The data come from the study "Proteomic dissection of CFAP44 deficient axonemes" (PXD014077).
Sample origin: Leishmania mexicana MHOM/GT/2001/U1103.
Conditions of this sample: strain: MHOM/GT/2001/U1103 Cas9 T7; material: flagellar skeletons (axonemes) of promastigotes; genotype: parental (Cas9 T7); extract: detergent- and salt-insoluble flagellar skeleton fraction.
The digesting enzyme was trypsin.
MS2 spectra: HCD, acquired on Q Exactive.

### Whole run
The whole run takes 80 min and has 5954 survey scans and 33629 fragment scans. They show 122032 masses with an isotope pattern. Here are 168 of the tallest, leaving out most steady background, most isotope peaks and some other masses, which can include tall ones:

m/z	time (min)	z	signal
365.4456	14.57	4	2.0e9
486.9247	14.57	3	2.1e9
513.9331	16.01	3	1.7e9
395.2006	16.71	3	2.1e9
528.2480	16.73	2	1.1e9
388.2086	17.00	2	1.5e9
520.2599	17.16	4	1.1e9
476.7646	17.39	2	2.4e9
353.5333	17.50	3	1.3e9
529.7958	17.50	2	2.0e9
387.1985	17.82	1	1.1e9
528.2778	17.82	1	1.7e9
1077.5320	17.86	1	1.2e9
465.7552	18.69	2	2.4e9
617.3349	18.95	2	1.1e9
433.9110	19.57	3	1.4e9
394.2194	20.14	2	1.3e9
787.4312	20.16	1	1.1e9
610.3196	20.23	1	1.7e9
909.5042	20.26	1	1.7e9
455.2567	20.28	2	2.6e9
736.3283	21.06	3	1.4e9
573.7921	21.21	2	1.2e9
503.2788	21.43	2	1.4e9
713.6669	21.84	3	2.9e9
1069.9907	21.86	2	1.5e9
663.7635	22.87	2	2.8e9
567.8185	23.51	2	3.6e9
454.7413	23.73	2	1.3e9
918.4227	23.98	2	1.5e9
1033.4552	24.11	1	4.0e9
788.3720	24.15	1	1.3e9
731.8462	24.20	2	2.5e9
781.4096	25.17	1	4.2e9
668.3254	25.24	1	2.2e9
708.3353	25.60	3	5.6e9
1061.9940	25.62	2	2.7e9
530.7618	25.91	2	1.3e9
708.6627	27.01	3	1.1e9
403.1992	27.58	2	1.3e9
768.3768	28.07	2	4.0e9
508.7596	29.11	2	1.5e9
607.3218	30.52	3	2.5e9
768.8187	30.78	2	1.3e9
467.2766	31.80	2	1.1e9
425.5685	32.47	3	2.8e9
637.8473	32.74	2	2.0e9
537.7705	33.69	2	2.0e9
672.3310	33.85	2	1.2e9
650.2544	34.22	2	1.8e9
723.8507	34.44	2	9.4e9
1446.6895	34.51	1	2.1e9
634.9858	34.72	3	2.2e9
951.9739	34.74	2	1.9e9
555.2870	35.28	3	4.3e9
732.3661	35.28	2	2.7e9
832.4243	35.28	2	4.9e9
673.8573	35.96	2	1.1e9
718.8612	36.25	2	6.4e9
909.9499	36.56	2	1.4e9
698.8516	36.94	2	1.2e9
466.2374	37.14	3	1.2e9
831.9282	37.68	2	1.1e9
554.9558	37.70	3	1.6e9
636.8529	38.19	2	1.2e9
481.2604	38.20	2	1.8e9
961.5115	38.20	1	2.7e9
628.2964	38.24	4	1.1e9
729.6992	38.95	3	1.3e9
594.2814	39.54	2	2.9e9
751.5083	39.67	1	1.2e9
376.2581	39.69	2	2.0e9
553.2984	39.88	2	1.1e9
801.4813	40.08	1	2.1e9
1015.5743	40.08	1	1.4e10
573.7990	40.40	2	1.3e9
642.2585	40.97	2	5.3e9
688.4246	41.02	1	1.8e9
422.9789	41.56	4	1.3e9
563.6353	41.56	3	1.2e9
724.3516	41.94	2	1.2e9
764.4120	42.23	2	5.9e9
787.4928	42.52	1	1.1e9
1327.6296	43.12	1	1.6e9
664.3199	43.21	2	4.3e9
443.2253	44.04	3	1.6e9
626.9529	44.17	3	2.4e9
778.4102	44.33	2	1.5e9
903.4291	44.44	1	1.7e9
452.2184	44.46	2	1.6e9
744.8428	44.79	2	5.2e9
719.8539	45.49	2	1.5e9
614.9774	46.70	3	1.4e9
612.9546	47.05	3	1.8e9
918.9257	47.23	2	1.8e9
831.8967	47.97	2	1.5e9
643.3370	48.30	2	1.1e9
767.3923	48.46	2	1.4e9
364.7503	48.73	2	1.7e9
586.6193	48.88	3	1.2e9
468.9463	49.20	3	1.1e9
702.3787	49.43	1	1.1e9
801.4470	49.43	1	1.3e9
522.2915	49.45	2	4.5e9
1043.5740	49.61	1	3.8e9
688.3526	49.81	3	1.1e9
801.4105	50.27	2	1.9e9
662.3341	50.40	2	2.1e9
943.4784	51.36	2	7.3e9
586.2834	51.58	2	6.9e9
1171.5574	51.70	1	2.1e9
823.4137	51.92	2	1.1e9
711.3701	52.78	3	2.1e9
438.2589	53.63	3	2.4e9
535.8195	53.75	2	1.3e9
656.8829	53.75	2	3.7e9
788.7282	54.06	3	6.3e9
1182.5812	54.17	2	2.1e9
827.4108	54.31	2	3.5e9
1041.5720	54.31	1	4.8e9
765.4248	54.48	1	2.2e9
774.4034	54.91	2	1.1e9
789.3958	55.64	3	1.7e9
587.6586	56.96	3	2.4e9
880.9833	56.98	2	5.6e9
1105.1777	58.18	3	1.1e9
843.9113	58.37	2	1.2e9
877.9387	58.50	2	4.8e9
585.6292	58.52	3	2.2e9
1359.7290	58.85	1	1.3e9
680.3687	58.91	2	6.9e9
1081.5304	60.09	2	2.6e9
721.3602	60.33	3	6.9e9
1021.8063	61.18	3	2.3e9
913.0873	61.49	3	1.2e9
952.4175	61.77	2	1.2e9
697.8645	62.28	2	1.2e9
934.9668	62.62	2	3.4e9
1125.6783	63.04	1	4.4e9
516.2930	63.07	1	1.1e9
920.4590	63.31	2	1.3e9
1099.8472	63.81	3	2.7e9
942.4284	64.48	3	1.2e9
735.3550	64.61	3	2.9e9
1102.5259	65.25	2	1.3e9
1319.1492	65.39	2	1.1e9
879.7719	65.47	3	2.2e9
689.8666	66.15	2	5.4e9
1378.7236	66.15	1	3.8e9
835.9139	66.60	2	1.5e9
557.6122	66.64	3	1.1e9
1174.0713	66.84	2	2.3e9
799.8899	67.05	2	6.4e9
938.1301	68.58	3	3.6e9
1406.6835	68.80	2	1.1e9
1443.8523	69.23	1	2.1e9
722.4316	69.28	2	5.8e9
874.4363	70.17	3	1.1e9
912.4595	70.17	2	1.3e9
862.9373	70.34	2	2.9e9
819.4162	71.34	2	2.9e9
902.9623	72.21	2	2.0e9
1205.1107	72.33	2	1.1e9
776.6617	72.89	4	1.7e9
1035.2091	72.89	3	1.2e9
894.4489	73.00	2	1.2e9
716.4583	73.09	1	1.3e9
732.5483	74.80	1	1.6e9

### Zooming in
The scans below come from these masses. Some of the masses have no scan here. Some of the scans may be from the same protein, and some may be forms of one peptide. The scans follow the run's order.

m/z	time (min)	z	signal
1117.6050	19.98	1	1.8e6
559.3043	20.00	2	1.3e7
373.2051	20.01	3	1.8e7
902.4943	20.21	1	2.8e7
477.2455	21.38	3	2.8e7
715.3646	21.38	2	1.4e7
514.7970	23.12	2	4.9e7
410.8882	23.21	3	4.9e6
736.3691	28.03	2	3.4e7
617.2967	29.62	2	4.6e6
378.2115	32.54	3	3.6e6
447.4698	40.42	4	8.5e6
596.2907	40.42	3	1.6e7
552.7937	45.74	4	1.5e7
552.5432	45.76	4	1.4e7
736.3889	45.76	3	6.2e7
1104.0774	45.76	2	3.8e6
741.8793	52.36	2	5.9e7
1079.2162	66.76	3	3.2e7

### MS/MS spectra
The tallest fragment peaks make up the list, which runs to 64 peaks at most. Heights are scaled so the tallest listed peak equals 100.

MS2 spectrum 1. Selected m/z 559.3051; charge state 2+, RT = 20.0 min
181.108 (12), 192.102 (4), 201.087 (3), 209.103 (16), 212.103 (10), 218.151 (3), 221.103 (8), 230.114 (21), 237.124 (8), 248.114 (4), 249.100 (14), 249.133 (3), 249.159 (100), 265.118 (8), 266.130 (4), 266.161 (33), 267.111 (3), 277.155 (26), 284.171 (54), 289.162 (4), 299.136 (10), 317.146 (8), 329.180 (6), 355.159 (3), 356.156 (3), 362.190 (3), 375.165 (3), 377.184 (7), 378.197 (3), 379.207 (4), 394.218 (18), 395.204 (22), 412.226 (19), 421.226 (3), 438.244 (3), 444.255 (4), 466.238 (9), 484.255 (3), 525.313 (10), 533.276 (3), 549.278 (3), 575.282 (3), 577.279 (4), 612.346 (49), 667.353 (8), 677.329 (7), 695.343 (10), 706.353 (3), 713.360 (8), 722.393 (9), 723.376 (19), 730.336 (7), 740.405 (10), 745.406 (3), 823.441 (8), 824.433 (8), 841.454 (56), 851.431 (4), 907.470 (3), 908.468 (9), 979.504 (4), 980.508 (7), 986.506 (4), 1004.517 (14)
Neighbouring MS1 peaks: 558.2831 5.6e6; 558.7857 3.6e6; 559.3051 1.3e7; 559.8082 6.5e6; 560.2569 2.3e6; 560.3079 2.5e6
Top hit: LYTQSLQHK
Chance of being right: 0.99
From: Uncharacterized protein (LMXM_36_1290, E9ASP8)
Explained peaks:
  284.17 y2+
  412.23 y3+
  525.31 y4+
  612.35 y5+
  740.41 y6+
  841.45 y7+
  421.23 y7++
  1004.52 y8+
  277.16 b2+
  378.20 b3+
  266.16 y2-H2O+
  394.22 y3-H2O+
  395.20 y3-NH3+
  722.39 y6-H2O+
  723.38 y6-NH3+
  362.19 y6-NH3++
  823.44 y7-H2O+
  824.43 y7-NH3+
  986.51 y8-H2O+
  575.28 b5-H2O+
  249.16 a2+
  212.10 int. TQ-H2O
  230.11 int. TQ
  237.12 int. YT-CO
  265.12 int. YT
  299.14 int. TQS-H2O
  317.15 int. TQS
  329.18 int. QSL
  379.21 int. LQH
  466.24 int. SLQH

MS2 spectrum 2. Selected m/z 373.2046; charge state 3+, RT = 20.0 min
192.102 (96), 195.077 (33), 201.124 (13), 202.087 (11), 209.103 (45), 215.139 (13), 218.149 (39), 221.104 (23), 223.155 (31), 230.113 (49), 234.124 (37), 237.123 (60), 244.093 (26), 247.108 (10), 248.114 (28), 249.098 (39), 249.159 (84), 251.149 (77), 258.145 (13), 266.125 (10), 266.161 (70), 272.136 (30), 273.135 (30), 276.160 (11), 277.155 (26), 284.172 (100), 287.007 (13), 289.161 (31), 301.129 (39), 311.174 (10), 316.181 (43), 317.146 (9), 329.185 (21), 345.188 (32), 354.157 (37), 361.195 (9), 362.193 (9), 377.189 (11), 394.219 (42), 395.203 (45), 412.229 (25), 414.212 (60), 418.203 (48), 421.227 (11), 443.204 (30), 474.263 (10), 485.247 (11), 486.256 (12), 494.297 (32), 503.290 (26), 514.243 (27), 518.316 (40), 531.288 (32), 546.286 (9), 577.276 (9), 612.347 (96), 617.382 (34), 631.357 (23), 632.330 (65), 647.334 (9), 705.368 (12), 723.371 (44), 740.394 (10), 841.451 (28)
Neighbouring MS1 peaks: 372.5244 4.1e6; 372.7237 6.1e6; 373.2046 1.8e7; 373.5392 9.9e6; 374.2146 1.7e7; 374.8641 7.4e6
Same neutral mass as scan 1, at another charge and at about the same time. Recurring here: that scan's b2+, y2+, y3+, y5+, y6+, y7+ and y7++.
Top hit: LYTQSLQHK
Chance of being right: 0.99
From: Uncharacterized protein (LMXM_36_1290, E9ASP8)
Explained peaks:
  284.17 y2+
  412.23 y3+
  612.35 y5+
  740.39 y6+
  841.45 y7+
  421.23 y7++
  277.16 b2+
  486.26 b8++
  266.16 y2-H2O+
  394.22 y3-H2O+
  395.20 y3-NH3+
  723.37 y6-NH3+
  362.19 y6-NH3++
  249.16 a2+
  317.15 int. TQS

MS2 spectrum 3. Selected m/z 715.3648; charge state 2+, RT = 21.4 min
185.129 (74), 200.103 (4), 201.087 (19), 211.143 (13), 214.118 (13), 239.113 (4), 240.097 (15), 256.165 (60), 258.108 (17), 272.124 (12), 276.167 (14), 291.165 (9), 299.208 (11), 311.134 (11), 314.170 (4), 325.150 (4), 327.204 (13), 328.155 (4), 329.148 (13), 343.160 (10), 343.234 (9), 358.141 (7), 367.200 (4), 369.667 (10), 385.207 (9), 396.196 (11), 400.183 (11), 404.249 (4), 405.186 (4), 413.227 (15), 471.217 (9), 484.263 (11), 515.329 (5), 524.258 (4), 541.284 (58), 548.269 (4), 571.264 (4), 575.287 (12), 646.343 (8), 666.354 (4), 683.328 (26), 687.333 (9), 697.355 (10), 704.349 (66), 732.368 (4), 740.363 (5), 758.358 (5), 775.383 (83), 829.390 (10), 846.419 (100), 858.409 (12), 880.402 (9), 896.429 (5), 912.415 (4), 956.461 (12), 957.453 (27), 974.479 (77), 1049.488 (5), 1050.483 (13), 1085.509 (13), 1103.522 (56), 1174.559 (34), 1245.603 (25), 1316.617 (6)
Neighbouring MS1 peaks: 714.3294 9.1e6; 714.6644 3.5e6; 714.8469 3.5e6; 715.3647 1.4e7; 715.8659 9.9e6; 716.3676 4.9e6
Top hit: LAAAEQAAYGAHTR
Chance of being right: 0.99
From: Uncharacterized protein (LMXM_36_1290, E9ASP8)
Explained peaks:
  276.17 y2+
  413.23 y3+
  484.26 y4+
  541.28 y5+
  704.35 y6+
  775.38 y7+
  846.42 y8+
  974.48 y9+
  1103.52 y10+
  1174.56 y11+
  1245.60 y12+
  185.13 b2+
  256.17 b3+
  327.20 b4+
  396.20 y3-NH3+
  524.26 y5-NH3+
  758.36 y7-NH3+
  829.39 y8-NH3+
  956.46 y9-H2O+
  957.45 y9-NH3+
  1085.51 y10-H2O+
  299.21 a4+
  200.10 int. QA
  201.09 int. AE
  214.12 int. AAA
  239.11 int. HT
  240.10 int. EQ-H2O
  258.11 int. EQ
  272.12 int. AAE
  311.13 int. AEQ-H2O
  329.15 int. AEQ
  343.16 int. AAAE
  400.18 int. AAEQ

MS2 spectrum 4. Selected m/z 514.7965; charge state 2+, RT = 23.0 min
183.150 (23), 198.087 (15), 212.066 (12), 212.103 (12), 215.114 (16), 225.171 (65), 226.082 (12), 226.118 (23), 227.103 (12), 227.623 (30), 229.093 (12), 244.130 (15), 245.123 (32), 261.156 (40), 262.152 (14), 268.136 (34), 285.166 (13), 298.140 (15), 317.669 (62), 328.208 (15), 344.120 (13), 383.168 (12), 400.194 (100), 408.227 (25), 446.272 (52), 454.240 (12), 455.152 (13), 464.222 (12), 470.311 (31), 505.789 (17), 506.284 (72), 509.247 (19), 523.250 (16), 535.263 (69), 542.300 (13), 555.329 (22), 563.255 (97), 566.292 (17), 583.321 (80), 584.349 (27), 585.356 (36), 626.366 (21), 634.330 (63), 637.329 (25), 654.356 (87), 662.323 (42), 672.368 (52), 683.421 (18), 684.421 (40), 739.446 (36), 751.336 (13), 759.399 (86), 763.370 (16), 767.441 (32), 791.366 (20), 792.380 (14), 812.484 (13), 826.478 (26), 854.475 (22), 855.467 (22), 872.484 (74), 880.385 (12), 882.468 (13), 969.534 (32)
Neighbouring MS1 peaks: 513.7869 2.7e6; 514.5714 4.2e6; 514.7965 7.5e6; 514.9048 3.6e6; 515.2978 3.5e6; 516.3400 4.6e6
Top hit: RISPEALSR
Chance of being right: 0.99
From: Uncharacterized protein (LMXM_36_1290, E9ASP8)
Explained peaks:
  262.15 y2+
  446.27 y4+
  672.37 y6+
  759.40 y7+
  872.48 y8+
  583.32 b5+
  654.36 b6+
  767.44 b7+
  854.48 b8+
  245.12 y2-NH3+
  855.47 y8-NH3+
  566.29 b5-NH3+
  637.33 b6-NH3+
  555.33 a5+
  626.37 a6+
  739.45 a7+
  826.48 a8+
  505.79 p-H2O++
  506.28 p-NH3++
  298.14 int. PEA

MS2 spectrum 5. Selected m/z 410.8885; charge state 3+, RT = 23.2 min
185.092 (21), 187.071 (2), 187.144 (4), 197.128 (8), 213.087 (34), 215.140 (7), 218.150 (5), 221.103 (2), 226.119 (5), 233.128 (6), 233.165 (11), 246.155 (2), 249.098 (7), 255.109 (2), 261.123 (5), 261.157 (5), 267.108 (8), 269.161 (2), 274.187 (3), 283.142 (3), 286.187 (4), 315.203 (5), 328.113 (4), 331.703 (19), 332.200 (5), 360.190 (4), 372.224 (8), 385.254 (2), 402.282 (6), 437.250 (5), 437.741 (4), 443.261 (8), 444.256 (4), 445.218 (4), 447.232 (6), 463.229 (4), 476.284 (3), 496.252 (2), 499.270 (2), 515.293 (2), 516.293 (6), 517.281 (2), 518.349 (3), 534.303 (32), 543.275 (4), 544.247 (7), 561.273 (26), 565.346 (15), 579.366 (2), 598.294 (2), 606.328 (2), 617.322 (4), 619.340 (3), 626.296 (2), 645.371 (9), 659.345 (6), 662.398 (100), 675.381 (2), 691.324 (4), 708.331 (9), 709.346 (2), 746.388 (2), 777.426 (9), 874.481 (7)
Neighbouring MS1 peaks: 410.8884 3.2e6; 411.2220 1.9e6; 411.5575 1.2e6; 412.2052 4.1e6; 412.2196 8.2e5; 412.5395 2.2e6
Top hit: AVADPDPYVRK
Chance of being right: 0.99
From: AP complex subunit beta (LMXM_36_6770, E9AUB2)
Explained peaks:
  402.28 y3+
  565.35 y4+
  662.40 y5+
  331.70 y5++
  777.43 y6+
  874.48 y7+
  437.74 y7++
  286.19 y2-NH3+
  385.25 y3-NH3+
  645.37 y5-NH3+
  328.11 int. DPD
  360.19 int. PYV
  516.29 int. PYVR

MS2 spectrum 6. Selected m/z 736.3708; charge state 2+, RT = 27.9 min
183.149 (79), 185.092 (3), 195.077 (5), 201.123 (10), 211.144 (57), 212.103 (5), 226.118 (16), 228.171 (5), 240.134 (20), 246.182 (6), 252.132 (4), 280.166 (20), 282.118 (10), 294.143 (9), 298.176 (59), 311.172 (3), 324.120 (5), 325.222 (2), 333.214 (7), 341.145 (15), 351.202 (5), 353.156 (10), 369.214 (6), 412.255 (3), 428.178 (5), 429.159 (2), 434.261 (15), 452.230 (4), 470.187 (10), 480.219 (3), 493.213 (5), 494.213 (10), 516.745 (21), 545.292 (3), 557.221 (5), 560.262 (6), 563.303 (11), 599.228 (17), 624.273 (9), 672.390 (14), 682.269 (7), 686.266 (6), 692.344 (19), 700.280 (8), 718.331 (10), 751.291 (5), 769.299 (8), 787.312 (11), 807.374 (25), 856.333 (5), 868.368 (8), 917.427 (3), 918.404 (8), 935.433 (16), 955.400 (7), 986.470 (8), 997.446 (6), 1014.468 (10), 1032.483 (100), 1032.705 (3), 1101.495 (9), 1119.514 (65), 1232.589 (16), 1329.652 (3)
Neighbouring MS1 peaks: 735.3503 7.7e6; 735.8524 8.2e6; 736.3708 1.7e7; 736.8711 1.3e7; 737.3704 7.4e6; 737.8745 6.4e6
Top hit: AAPLSPQDEETSVK
Chance of being right: 0.99
From: Uncharacterized protein (LMXM_36_1290, E9ASP8)
Explained peaks:
  246.18 y2+
  333.21 y3+
  434.26 y4+
  563.30 y5+
  692.34 y6+
  807.37 y7+
  935.43 y8+
  1032.48 y9+
  516.75 y9++
  1119.51 y10+
  560.26 y10++
  1232.59 y11+
  1329.65 y12+
  240.13 b3+
  228.17 y2-H2O+
  545.29 y5-H2O+
  917.43 y8-H2O+
  918.40 y8-NH3+
  1014.47 y9-H2O+
  1101.50 y10-H2O+
  183.15 int. PL-CO
  185.09 int. SP
  201.12 int. LS
  211.14 int. PL
  226.12 int. PQ
  280.17 int. PLS-H2O
  298.18 int. PLS
  341.15 int. PQD
  369.21 int. APLS
  428.18 int. SPQD
  470.19 int. PQDE
  599.23 int. PQDEE
  700.28 int. PQDEET

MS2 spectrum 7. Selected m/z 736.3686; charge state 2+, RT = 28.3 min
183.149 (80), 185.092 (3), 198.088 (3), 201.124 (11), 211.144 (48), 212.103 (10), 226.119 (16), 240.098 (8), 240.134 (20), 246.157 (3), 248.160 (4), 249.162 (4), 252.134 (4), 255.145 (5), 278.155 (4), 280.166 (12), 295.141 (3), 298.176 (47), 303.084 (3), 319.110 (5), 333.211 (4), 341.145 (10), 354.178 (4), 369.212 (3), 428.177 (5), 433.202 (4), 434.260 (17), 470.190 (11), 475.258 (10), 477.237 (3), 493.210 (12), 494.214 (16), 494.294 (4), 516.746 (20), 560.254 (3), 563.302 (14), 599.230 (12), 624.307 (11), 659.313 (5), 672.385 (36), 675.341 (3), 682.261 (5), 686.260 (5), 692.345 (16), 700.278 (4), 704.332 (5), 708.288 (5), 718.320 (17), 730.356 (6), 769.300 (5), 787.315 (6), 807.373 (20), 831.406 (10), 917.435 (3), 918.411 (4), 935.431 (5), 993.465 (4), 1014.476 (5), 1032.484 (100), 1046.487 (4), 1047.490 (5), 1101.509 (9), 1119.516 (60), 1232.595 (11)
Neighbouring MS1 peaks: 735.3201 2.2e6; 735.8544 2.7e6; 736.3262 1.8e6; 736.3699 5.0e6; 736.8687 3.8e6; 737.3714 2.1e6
Same precursor as scan 6 and at about the same time. Shared peaks include that scan's y5+, y6+, y7+, y8+, y9+, y9++, y10+ and y11+.
Top hit: AAPLSPQDEETSVK
Chance of being right: 0.99
From: Uncharacterized protein (LMXM_36_1290, E9ASP8)
Explained peaks:
  333.21 y3+
  434.26 y4+
  563.30 y5+
  692.35 y6+
  807.37 y7+
  935.43 y8+
  1032.48 y9+
  516.75 y9++
  1119.52 y10+
  1232.60 y11+
  240.13 b3+
  918.41 y8-NH3+
  1014.48 y9-H2O+
  1101.51 y10-H2O+
  280.17 int. PLS-H2O
  298.18 int. PLS
  341.15 int. PQD
  369.21 int. APLS
  428.18 int. SPQD
  470.19 int. PQDE
  599.23 int. PQDEE
  700.28 int. PQDEET

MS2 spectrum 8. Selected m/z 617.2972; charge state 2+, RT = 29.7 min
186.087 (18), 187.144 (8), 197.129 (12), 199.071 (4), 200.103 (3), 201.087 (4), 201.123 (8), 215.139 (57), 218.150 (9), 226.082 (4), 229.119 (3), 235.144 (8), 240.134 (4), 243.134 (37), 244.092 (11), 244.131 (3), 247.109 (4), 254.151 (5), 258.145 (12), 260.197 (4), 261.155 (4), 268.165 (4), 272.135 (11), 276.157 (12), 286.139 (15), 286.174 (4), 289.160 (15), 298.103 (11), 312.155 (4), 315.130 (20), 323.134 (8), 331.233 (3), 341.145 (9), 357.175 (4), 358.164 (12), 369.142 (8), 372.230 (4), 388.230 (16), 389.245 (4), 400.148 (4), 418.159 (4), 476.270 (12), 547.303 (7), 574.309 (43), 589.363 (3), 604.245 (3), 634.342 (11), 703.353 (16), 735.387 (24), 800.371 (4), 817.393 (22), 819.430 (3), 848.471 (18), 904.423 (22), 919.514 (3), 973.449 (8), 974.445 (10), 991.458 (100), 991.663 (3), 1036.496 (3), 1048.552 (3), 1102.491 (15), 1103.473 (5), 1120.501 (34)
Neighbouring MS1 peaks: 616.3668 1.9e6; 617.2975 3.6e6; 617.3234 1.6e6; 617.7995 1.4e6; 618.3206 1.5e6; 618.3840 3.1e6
Top hit: IESSNEWVNR
Chance of being right: 0.99
From: AP complex subunit beta (LMXM_36_6770, E9AUB2)
Explained peaks:
  289.16 y2+
  388.23 y3+
  574.31 y4+
  703.35 y5+
  817.39 y6+
  904.42 y7+
  991.46 y8+
  1120.50 y9+
  243.13 b2+
  272.14 y2-NH3+
  800.37 y6-NH3+
  973.45 y8-H2O+
  1102.49 y9-H2O+
  1103.47 y9-NH3+
  312.16 b3-H2O+
  215.14 a2+
  226.08 int. NE-H2O
  244.09 int. NE
  418.16 int. ESSN
  974.45 y8-H2O+ 13C

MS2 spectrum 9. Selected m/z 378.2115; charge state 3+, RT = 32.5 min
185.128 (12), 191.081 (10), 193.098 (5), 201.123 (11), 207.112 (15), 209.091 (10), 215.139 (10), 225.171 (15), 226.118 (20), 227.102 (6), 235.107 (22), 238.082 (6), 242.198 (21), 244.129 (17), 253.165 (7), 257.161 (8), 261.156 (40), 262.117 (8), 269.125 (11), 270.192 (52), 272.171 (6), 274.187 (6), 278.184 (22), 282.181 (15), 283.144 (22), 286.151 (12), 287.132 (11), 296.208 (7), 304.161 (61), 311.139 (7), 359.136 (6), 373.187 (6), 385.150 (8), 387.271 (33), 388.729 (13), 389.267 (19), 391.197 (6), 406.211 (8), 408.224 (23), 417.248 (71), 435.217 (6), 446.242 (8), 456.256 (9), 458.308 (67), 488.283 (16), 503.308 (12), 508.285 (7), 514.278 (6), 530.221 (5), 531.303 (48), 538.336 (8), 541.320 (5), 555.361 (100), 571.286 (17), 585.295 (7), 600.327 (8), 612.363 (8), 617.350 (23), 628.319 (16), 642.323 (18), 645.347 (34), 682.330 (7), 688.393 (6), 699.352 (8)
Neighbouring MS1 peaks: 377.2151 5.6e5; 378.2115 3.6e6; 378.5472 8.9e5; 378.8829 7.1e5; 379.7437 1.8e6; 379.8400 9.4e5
Top hit: RLFNNALER
Chance of being right: 0.99
From: Uncharacterized protein (LMXM_36_1290, E9ASP8)
Explained peaks:
  304.16 y2+
  417.25 y3+
  488.28 y4+
  270.19 b2+
  531.30 b4+
  645.35 b5+
  286.15 y2-H2O+
  287.13 y2-NH3+
  585.30 y5-NH3+
  253.17 b2-NH3+
  514.28 b4-NH3+
  628.32 b5-NH3+
  699.35 b6-NH3+
  242.20 a2+
  389.27 a3+
  503.31 a4+
  617.35 a5+

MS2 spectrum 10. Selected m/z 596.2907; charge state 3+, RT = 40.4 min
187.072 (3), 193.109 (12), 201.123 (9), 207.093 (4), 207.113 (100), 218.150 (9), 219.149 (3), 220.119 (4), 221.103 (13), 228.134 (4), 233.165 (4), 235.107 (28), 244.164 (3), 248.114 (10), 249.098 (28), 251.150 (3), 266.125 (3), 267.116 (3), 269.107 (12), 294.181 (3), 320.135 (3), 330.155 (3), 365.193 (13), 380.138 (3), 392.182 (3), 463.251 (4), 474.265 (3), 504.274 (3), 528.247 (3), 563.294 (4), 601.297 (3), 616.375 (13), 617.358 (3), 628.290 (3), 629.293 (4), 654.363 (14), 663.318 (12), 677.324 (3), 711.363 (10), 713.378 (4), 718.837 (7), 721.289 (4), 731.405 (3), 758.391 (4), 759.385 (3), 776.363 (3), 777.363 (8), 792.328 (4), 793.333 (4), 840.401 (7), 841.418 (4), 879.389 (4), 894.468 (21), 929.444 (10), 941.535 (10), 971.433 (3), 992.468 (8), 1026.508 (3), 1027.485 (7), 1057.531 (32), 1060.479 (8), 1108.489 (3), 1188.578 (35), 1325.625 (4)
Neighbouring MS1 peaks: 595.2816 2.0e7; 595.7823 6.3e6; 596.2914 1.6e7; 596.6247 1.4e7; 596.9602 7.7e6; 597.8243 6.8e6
Top hit: SFVQHMYYDRLEAK
Chance of being right: 0.99
From: Uncharacterized protein (LMXM_36_1290, E9ASP8)
Explained peaks:
  218.15 y2+
  616.38 y5+
  731.41 y6+
  894.47 y7+
  1057.53 y8+
  1188.58 y9+
  1325.63 y10+
  663.32 y10++
  235.11 b2+
  201.12 y2-NH3+
  718.84 y11-NH3++
  841.42 y13-H2O++
  776.36 b12-H2O++
  207.11 a2+
  228.13 int. VQ
  266.13 int. QH
  269.11 int. HM
  365.19 int. VQH

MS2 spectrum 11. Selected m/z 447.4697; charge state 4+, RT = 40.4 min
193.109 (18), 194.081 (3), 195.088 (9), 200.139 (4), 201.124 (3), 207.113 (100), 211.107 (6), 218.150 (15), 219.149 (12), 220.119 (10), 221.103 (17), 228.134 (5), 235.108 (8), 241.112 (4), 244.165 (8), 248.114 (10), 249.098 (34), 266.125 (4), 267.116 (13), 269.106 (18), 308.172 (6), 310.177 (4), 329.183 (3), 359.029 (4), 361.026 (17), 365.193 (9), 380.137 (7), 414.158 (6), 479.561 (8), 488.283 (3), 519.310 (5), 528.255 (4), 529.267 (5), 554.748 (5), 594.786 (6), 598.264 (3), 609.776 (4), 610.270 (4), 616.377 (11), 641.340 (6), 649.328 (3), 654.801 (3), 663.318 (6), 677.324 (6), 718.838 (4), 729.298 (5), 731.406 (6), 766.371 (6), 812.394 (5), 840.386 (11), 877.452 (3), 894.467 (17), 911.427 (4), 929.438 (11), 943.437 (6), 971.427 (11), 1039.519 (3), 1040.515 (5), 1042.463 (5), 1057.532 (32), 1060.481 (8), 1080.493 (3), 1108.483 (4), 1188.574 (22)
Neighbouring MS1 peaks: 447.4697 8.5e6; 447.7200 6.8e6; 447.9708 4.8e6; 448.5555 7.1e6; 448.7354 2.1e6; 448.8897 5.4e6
The same neutral mass as scan 10, in a different charge state and at about the same time. The peaks in common include that scan's b2+, y2+, y5+, y6+, y7+, y8+, y9+ and y10++.
Top hit: SFVQHMYYDRLEAK
Chance of being right: 0.99
From: Uncharacterized protein (LMXM_36_1290, E9ASP8)
Explained peaks:
  218.15 y2+
  616.38 y5+
  731.41 y6+
  894.47 y7+
  1057.53 y8+
  529.27 y8++
  1188.57 y9+
  594.79 y9++
  663.32 y10++
  235.11 b2+
  200.14 y2-H2O+
  201.12 y2-NH3+
  329.18 y3-H2O+
  1039.52 y8-H2O+
  654.80 y10-NH3++
  718.84 y11-NH3++
  207.11 a2+
  228.13 int. VQ
  241.11 int. HM-CO
  266.13 int. QH
  269.11 int. HM
  365.19 int. VQH
  598.26 int. YYDR

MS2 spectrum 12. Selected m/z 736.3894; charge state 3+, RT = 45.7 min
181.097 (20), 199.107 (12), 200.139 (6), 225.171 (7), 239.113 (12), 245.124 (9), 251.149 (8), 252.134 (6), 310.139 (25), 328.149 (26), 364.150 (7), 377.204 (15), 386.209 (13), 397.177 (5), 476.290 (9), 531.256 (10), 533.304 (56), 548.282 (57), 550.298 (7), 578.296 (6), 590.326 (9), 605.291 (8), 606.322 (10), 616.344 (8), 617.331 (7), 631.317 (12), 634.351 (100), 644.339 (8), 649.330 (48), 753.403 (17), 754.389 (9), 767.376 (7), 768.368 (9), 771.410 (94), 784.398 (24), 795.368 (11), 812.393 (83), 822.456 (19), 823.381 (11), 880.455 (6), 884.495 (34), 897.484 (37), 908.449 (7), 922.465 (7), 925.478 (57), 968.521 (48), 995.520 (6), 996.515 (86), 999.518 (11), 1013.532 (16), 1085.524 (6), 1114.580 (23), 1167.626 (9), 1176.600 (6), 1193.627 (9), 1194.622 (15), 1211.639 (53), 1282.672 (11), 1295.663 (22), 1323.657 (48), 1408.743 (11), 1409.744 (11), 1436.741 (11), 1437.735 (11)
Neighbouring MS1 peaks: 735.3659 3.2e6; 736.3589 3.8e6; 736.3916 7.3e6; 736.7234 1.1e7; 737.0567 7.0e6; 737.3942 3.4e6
Top hit: RLYDTYLAPTEIHTGTISR
Chance of being right: 0.99
From: Uncharacterized protein (LMXM_36_1290, E9ASP8)
Explained peaks:
  533.30 y5+
  634.35 y6+
  771.41 y7+
  386.21 y7++
  884.50 y8+
  1013.53 y9+
  1114.58 y10+
  1211.64 y11+
  606.32 y11++
  1282.67 y12+
  548.28 b4+
  649.33 b5+
  812.39 b6+
  925.48 b7+
  996.52 b8+
  1194.62 b10+
  1323.66 b11+
  1436.74 b12+
  245.12 y2-NH3+
  616.34 y6-H2O+
  617.33 y6-NH3+
  753.40 y7-H2O+
  754.39 y7-NH3+
  377.20 y7-H2O++
  995.52 y9-H2O+
  1193.63 y11-H2O+
  531.26 b4-NH3+
  631.32 b5-H2O+
  795.37 b6-NH3+
  908.45 b7-NH3+
  1176.60 b10-H2O+
  784.40 a6+
  897.48 a7+
  968.52 a8+
  1295.66 a11+
  1408.74 a12+
  181.10 int. PT-H2O
  199.11 int. PT
  239.11 int. HT
  251.15 int. IH
  310.14 int. PTE-H2O
  328.15 int. PTE
  578.30 int. PTEIH
  1409.74 a12+ 13C
  1437.74 b12+ 13C

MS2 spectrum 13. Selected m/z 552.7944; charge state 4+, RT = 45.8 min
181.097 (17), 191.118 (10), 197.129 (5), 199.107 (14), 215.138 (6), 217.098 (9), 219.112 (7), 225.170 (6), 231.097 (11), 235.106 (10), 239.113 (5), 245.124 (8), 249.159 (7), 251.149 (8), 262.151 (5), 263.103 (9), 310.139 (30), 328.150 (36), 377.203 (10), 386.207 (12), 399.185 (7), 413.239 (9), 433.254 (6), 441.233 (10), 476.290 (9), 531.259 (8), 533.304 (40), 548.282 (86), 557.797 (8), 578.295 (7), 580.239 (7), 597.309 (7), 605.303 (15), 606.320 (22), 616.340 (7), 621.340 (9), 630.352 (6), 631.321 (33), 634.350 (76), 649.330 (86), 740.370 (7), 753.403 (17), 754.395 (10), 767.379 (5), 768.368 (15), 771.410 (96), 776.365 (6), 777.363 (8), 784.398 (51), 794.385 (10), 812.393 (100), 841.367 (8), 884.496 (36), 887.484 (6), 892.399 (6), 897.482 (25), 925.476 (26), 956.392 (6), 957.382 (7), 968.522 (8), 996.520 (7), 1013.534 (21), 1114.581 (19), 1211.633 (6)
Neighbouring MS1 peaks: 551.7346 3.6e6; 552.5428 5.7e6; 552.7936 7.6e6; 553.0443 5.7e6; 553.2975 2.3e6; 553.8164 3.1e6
Top hit: RLYDTYLAPTEIHTGTISR as its M+1 isotope
Chance of being right: 0.99
From: Uncharacterized protein (LMXM_36_1290, E9ASP8)
Explained peaks:
  262.15 y2+
  533.30 y5+
  634.35 y6+
  771.41 y7+
  386.21 y7++
  884.50 y8+
  1013.53 y9+
  1114.58 y10+
  557.80 y10++
  1211.63 y11+
  606.32 y11++
  433.25 b3+
  548.28 b4+
  649.33 b5+
  812.39 b6+
  925.48 b7+
  996.52 b8+
  245.12 y2-NH3+
  616.34 y6-H2O+
  753.40 y7-H2O+
  377.20 y7-H2O++
  597.31 y11-H2O++
  531.26 b4-NH3+
  631.32 b5-H2O+
  794.39 b6-H2O+
  784.40 a6+
  897.48 a7+
  968.52 a8+
  181.10 int. PT-H2O
  197.13 int. TI-H2O
  199.11 int. PT
  215.14 int. TI
  231.10 int. TE
  239.11 int. HT
  251.15 int. IH
  310.14 int. PTE-H2O
  328.15 int. PTE
  399.19 int. APTE
  441.23 int. PTEI
  578.30 int. PTEIH

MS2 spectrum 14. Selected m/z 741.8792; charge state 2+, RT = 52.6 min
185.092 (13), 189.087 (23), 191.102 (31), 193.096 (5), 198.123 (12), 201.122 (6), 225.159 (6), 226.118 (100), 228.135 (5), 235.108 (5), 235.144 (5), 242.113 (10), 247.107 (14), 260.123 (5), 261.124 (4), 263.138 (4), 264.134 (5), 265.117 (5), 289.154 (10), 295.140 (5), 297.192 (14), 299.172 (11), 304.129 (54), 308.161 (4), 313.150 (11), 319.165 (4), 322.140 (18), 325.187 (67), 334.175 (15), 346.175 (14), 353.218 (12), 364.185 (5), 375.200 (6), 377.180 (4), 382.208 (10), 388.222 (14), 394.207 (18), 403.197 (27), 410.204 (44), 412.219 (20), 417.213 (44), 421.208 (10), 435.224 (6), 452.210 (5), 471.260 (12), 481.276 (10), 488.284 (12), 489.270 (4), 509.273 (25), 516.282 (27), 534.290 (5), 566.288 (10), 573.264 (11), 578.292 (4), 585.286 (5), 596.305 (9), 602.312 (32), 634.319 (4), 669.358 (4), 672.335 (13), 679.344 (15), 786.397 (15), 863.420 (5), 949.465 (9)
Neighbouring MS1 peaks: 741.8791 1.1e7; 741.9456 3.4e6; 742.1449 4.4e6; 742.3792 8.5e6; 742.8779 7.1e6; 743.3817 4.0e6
Top hit: unknown

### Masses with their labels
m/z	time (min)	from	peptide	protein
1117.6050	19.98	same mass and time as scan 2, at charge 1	LYTQSLQHK	Uncharacterized protein (E9ASP8)
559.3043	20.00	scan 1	LYTQSLQHK	Uncharacterized protein (E9ASP8)
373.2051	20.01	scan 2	LYTQSLQHK	Uncharacterized protein (E9ASP8)
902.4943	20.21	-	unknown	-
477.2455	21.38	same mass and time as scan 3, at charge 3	LAAAEQAAYGAHTR	Uncharacterized protein (E9ASP8)
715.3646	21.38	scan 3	LAAAEQAAYGAHTR	Uncharacterized protein (E9ASP8)
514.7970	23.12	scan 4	RISPEALSR	Uncharacterized protein (E9ASP8)
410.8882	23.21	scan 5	AVADPDPYVRK	AP complex subunit beta (E9AUB2)
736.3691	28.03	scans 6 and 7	AAPLSPQDEETSVK	Uncharacterized protein (E9ASP8)
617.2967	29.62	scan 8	IESSNEWVNR	AP complex subunit beta (E9AUB2)
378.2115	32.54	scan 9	RLFNNALER	Uncharacterized protein (E9ASP8)
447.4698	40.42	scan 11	SFVQHMYYDRLEAK	Uncharacterized protein (E9ASP8)
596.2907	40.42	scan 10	SFVQHMYYDRLEAK	Uncharacterized protein (E9ASP8)
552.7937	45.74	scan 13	RLYDTYLAPTEIHTGTISR as its M+1 isotope	Uncharacterized protein (E9ASP8)
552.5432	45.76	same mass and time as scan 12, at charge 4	RLYDTYLAPTEIHTGTISR	Uncharacterized protein (E9ASP8)
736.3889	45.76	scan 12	RLYDTYLAPTEIHTGTISR	Uncharacterized protein (E9ASP8)
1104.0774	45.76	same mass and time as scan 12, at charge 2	RLYDTYLAPTEIHTGTISR	Uncharacterized protein (E9ASP8)
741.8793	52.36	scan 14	unknown	-
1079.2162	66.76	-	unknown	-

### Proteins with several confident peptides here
- Scans 1, 2, 3, 4, 6, 7, 9, 10, 11, 12 and 13: 7 peptides of Uncharacterized protein (LMXM_36_1290, E9ASP8). These scans cover residues 46-54, 59-67, 71-84, 90-112, 139-152 and 158-176 of its 193 residues.
- Scans 5 and 8: 2 peptides of AP complex subunit beta (LMXM_36_6770, E9AUB2). These scans cover residues 148-158 and 214-223 of its 746 residues.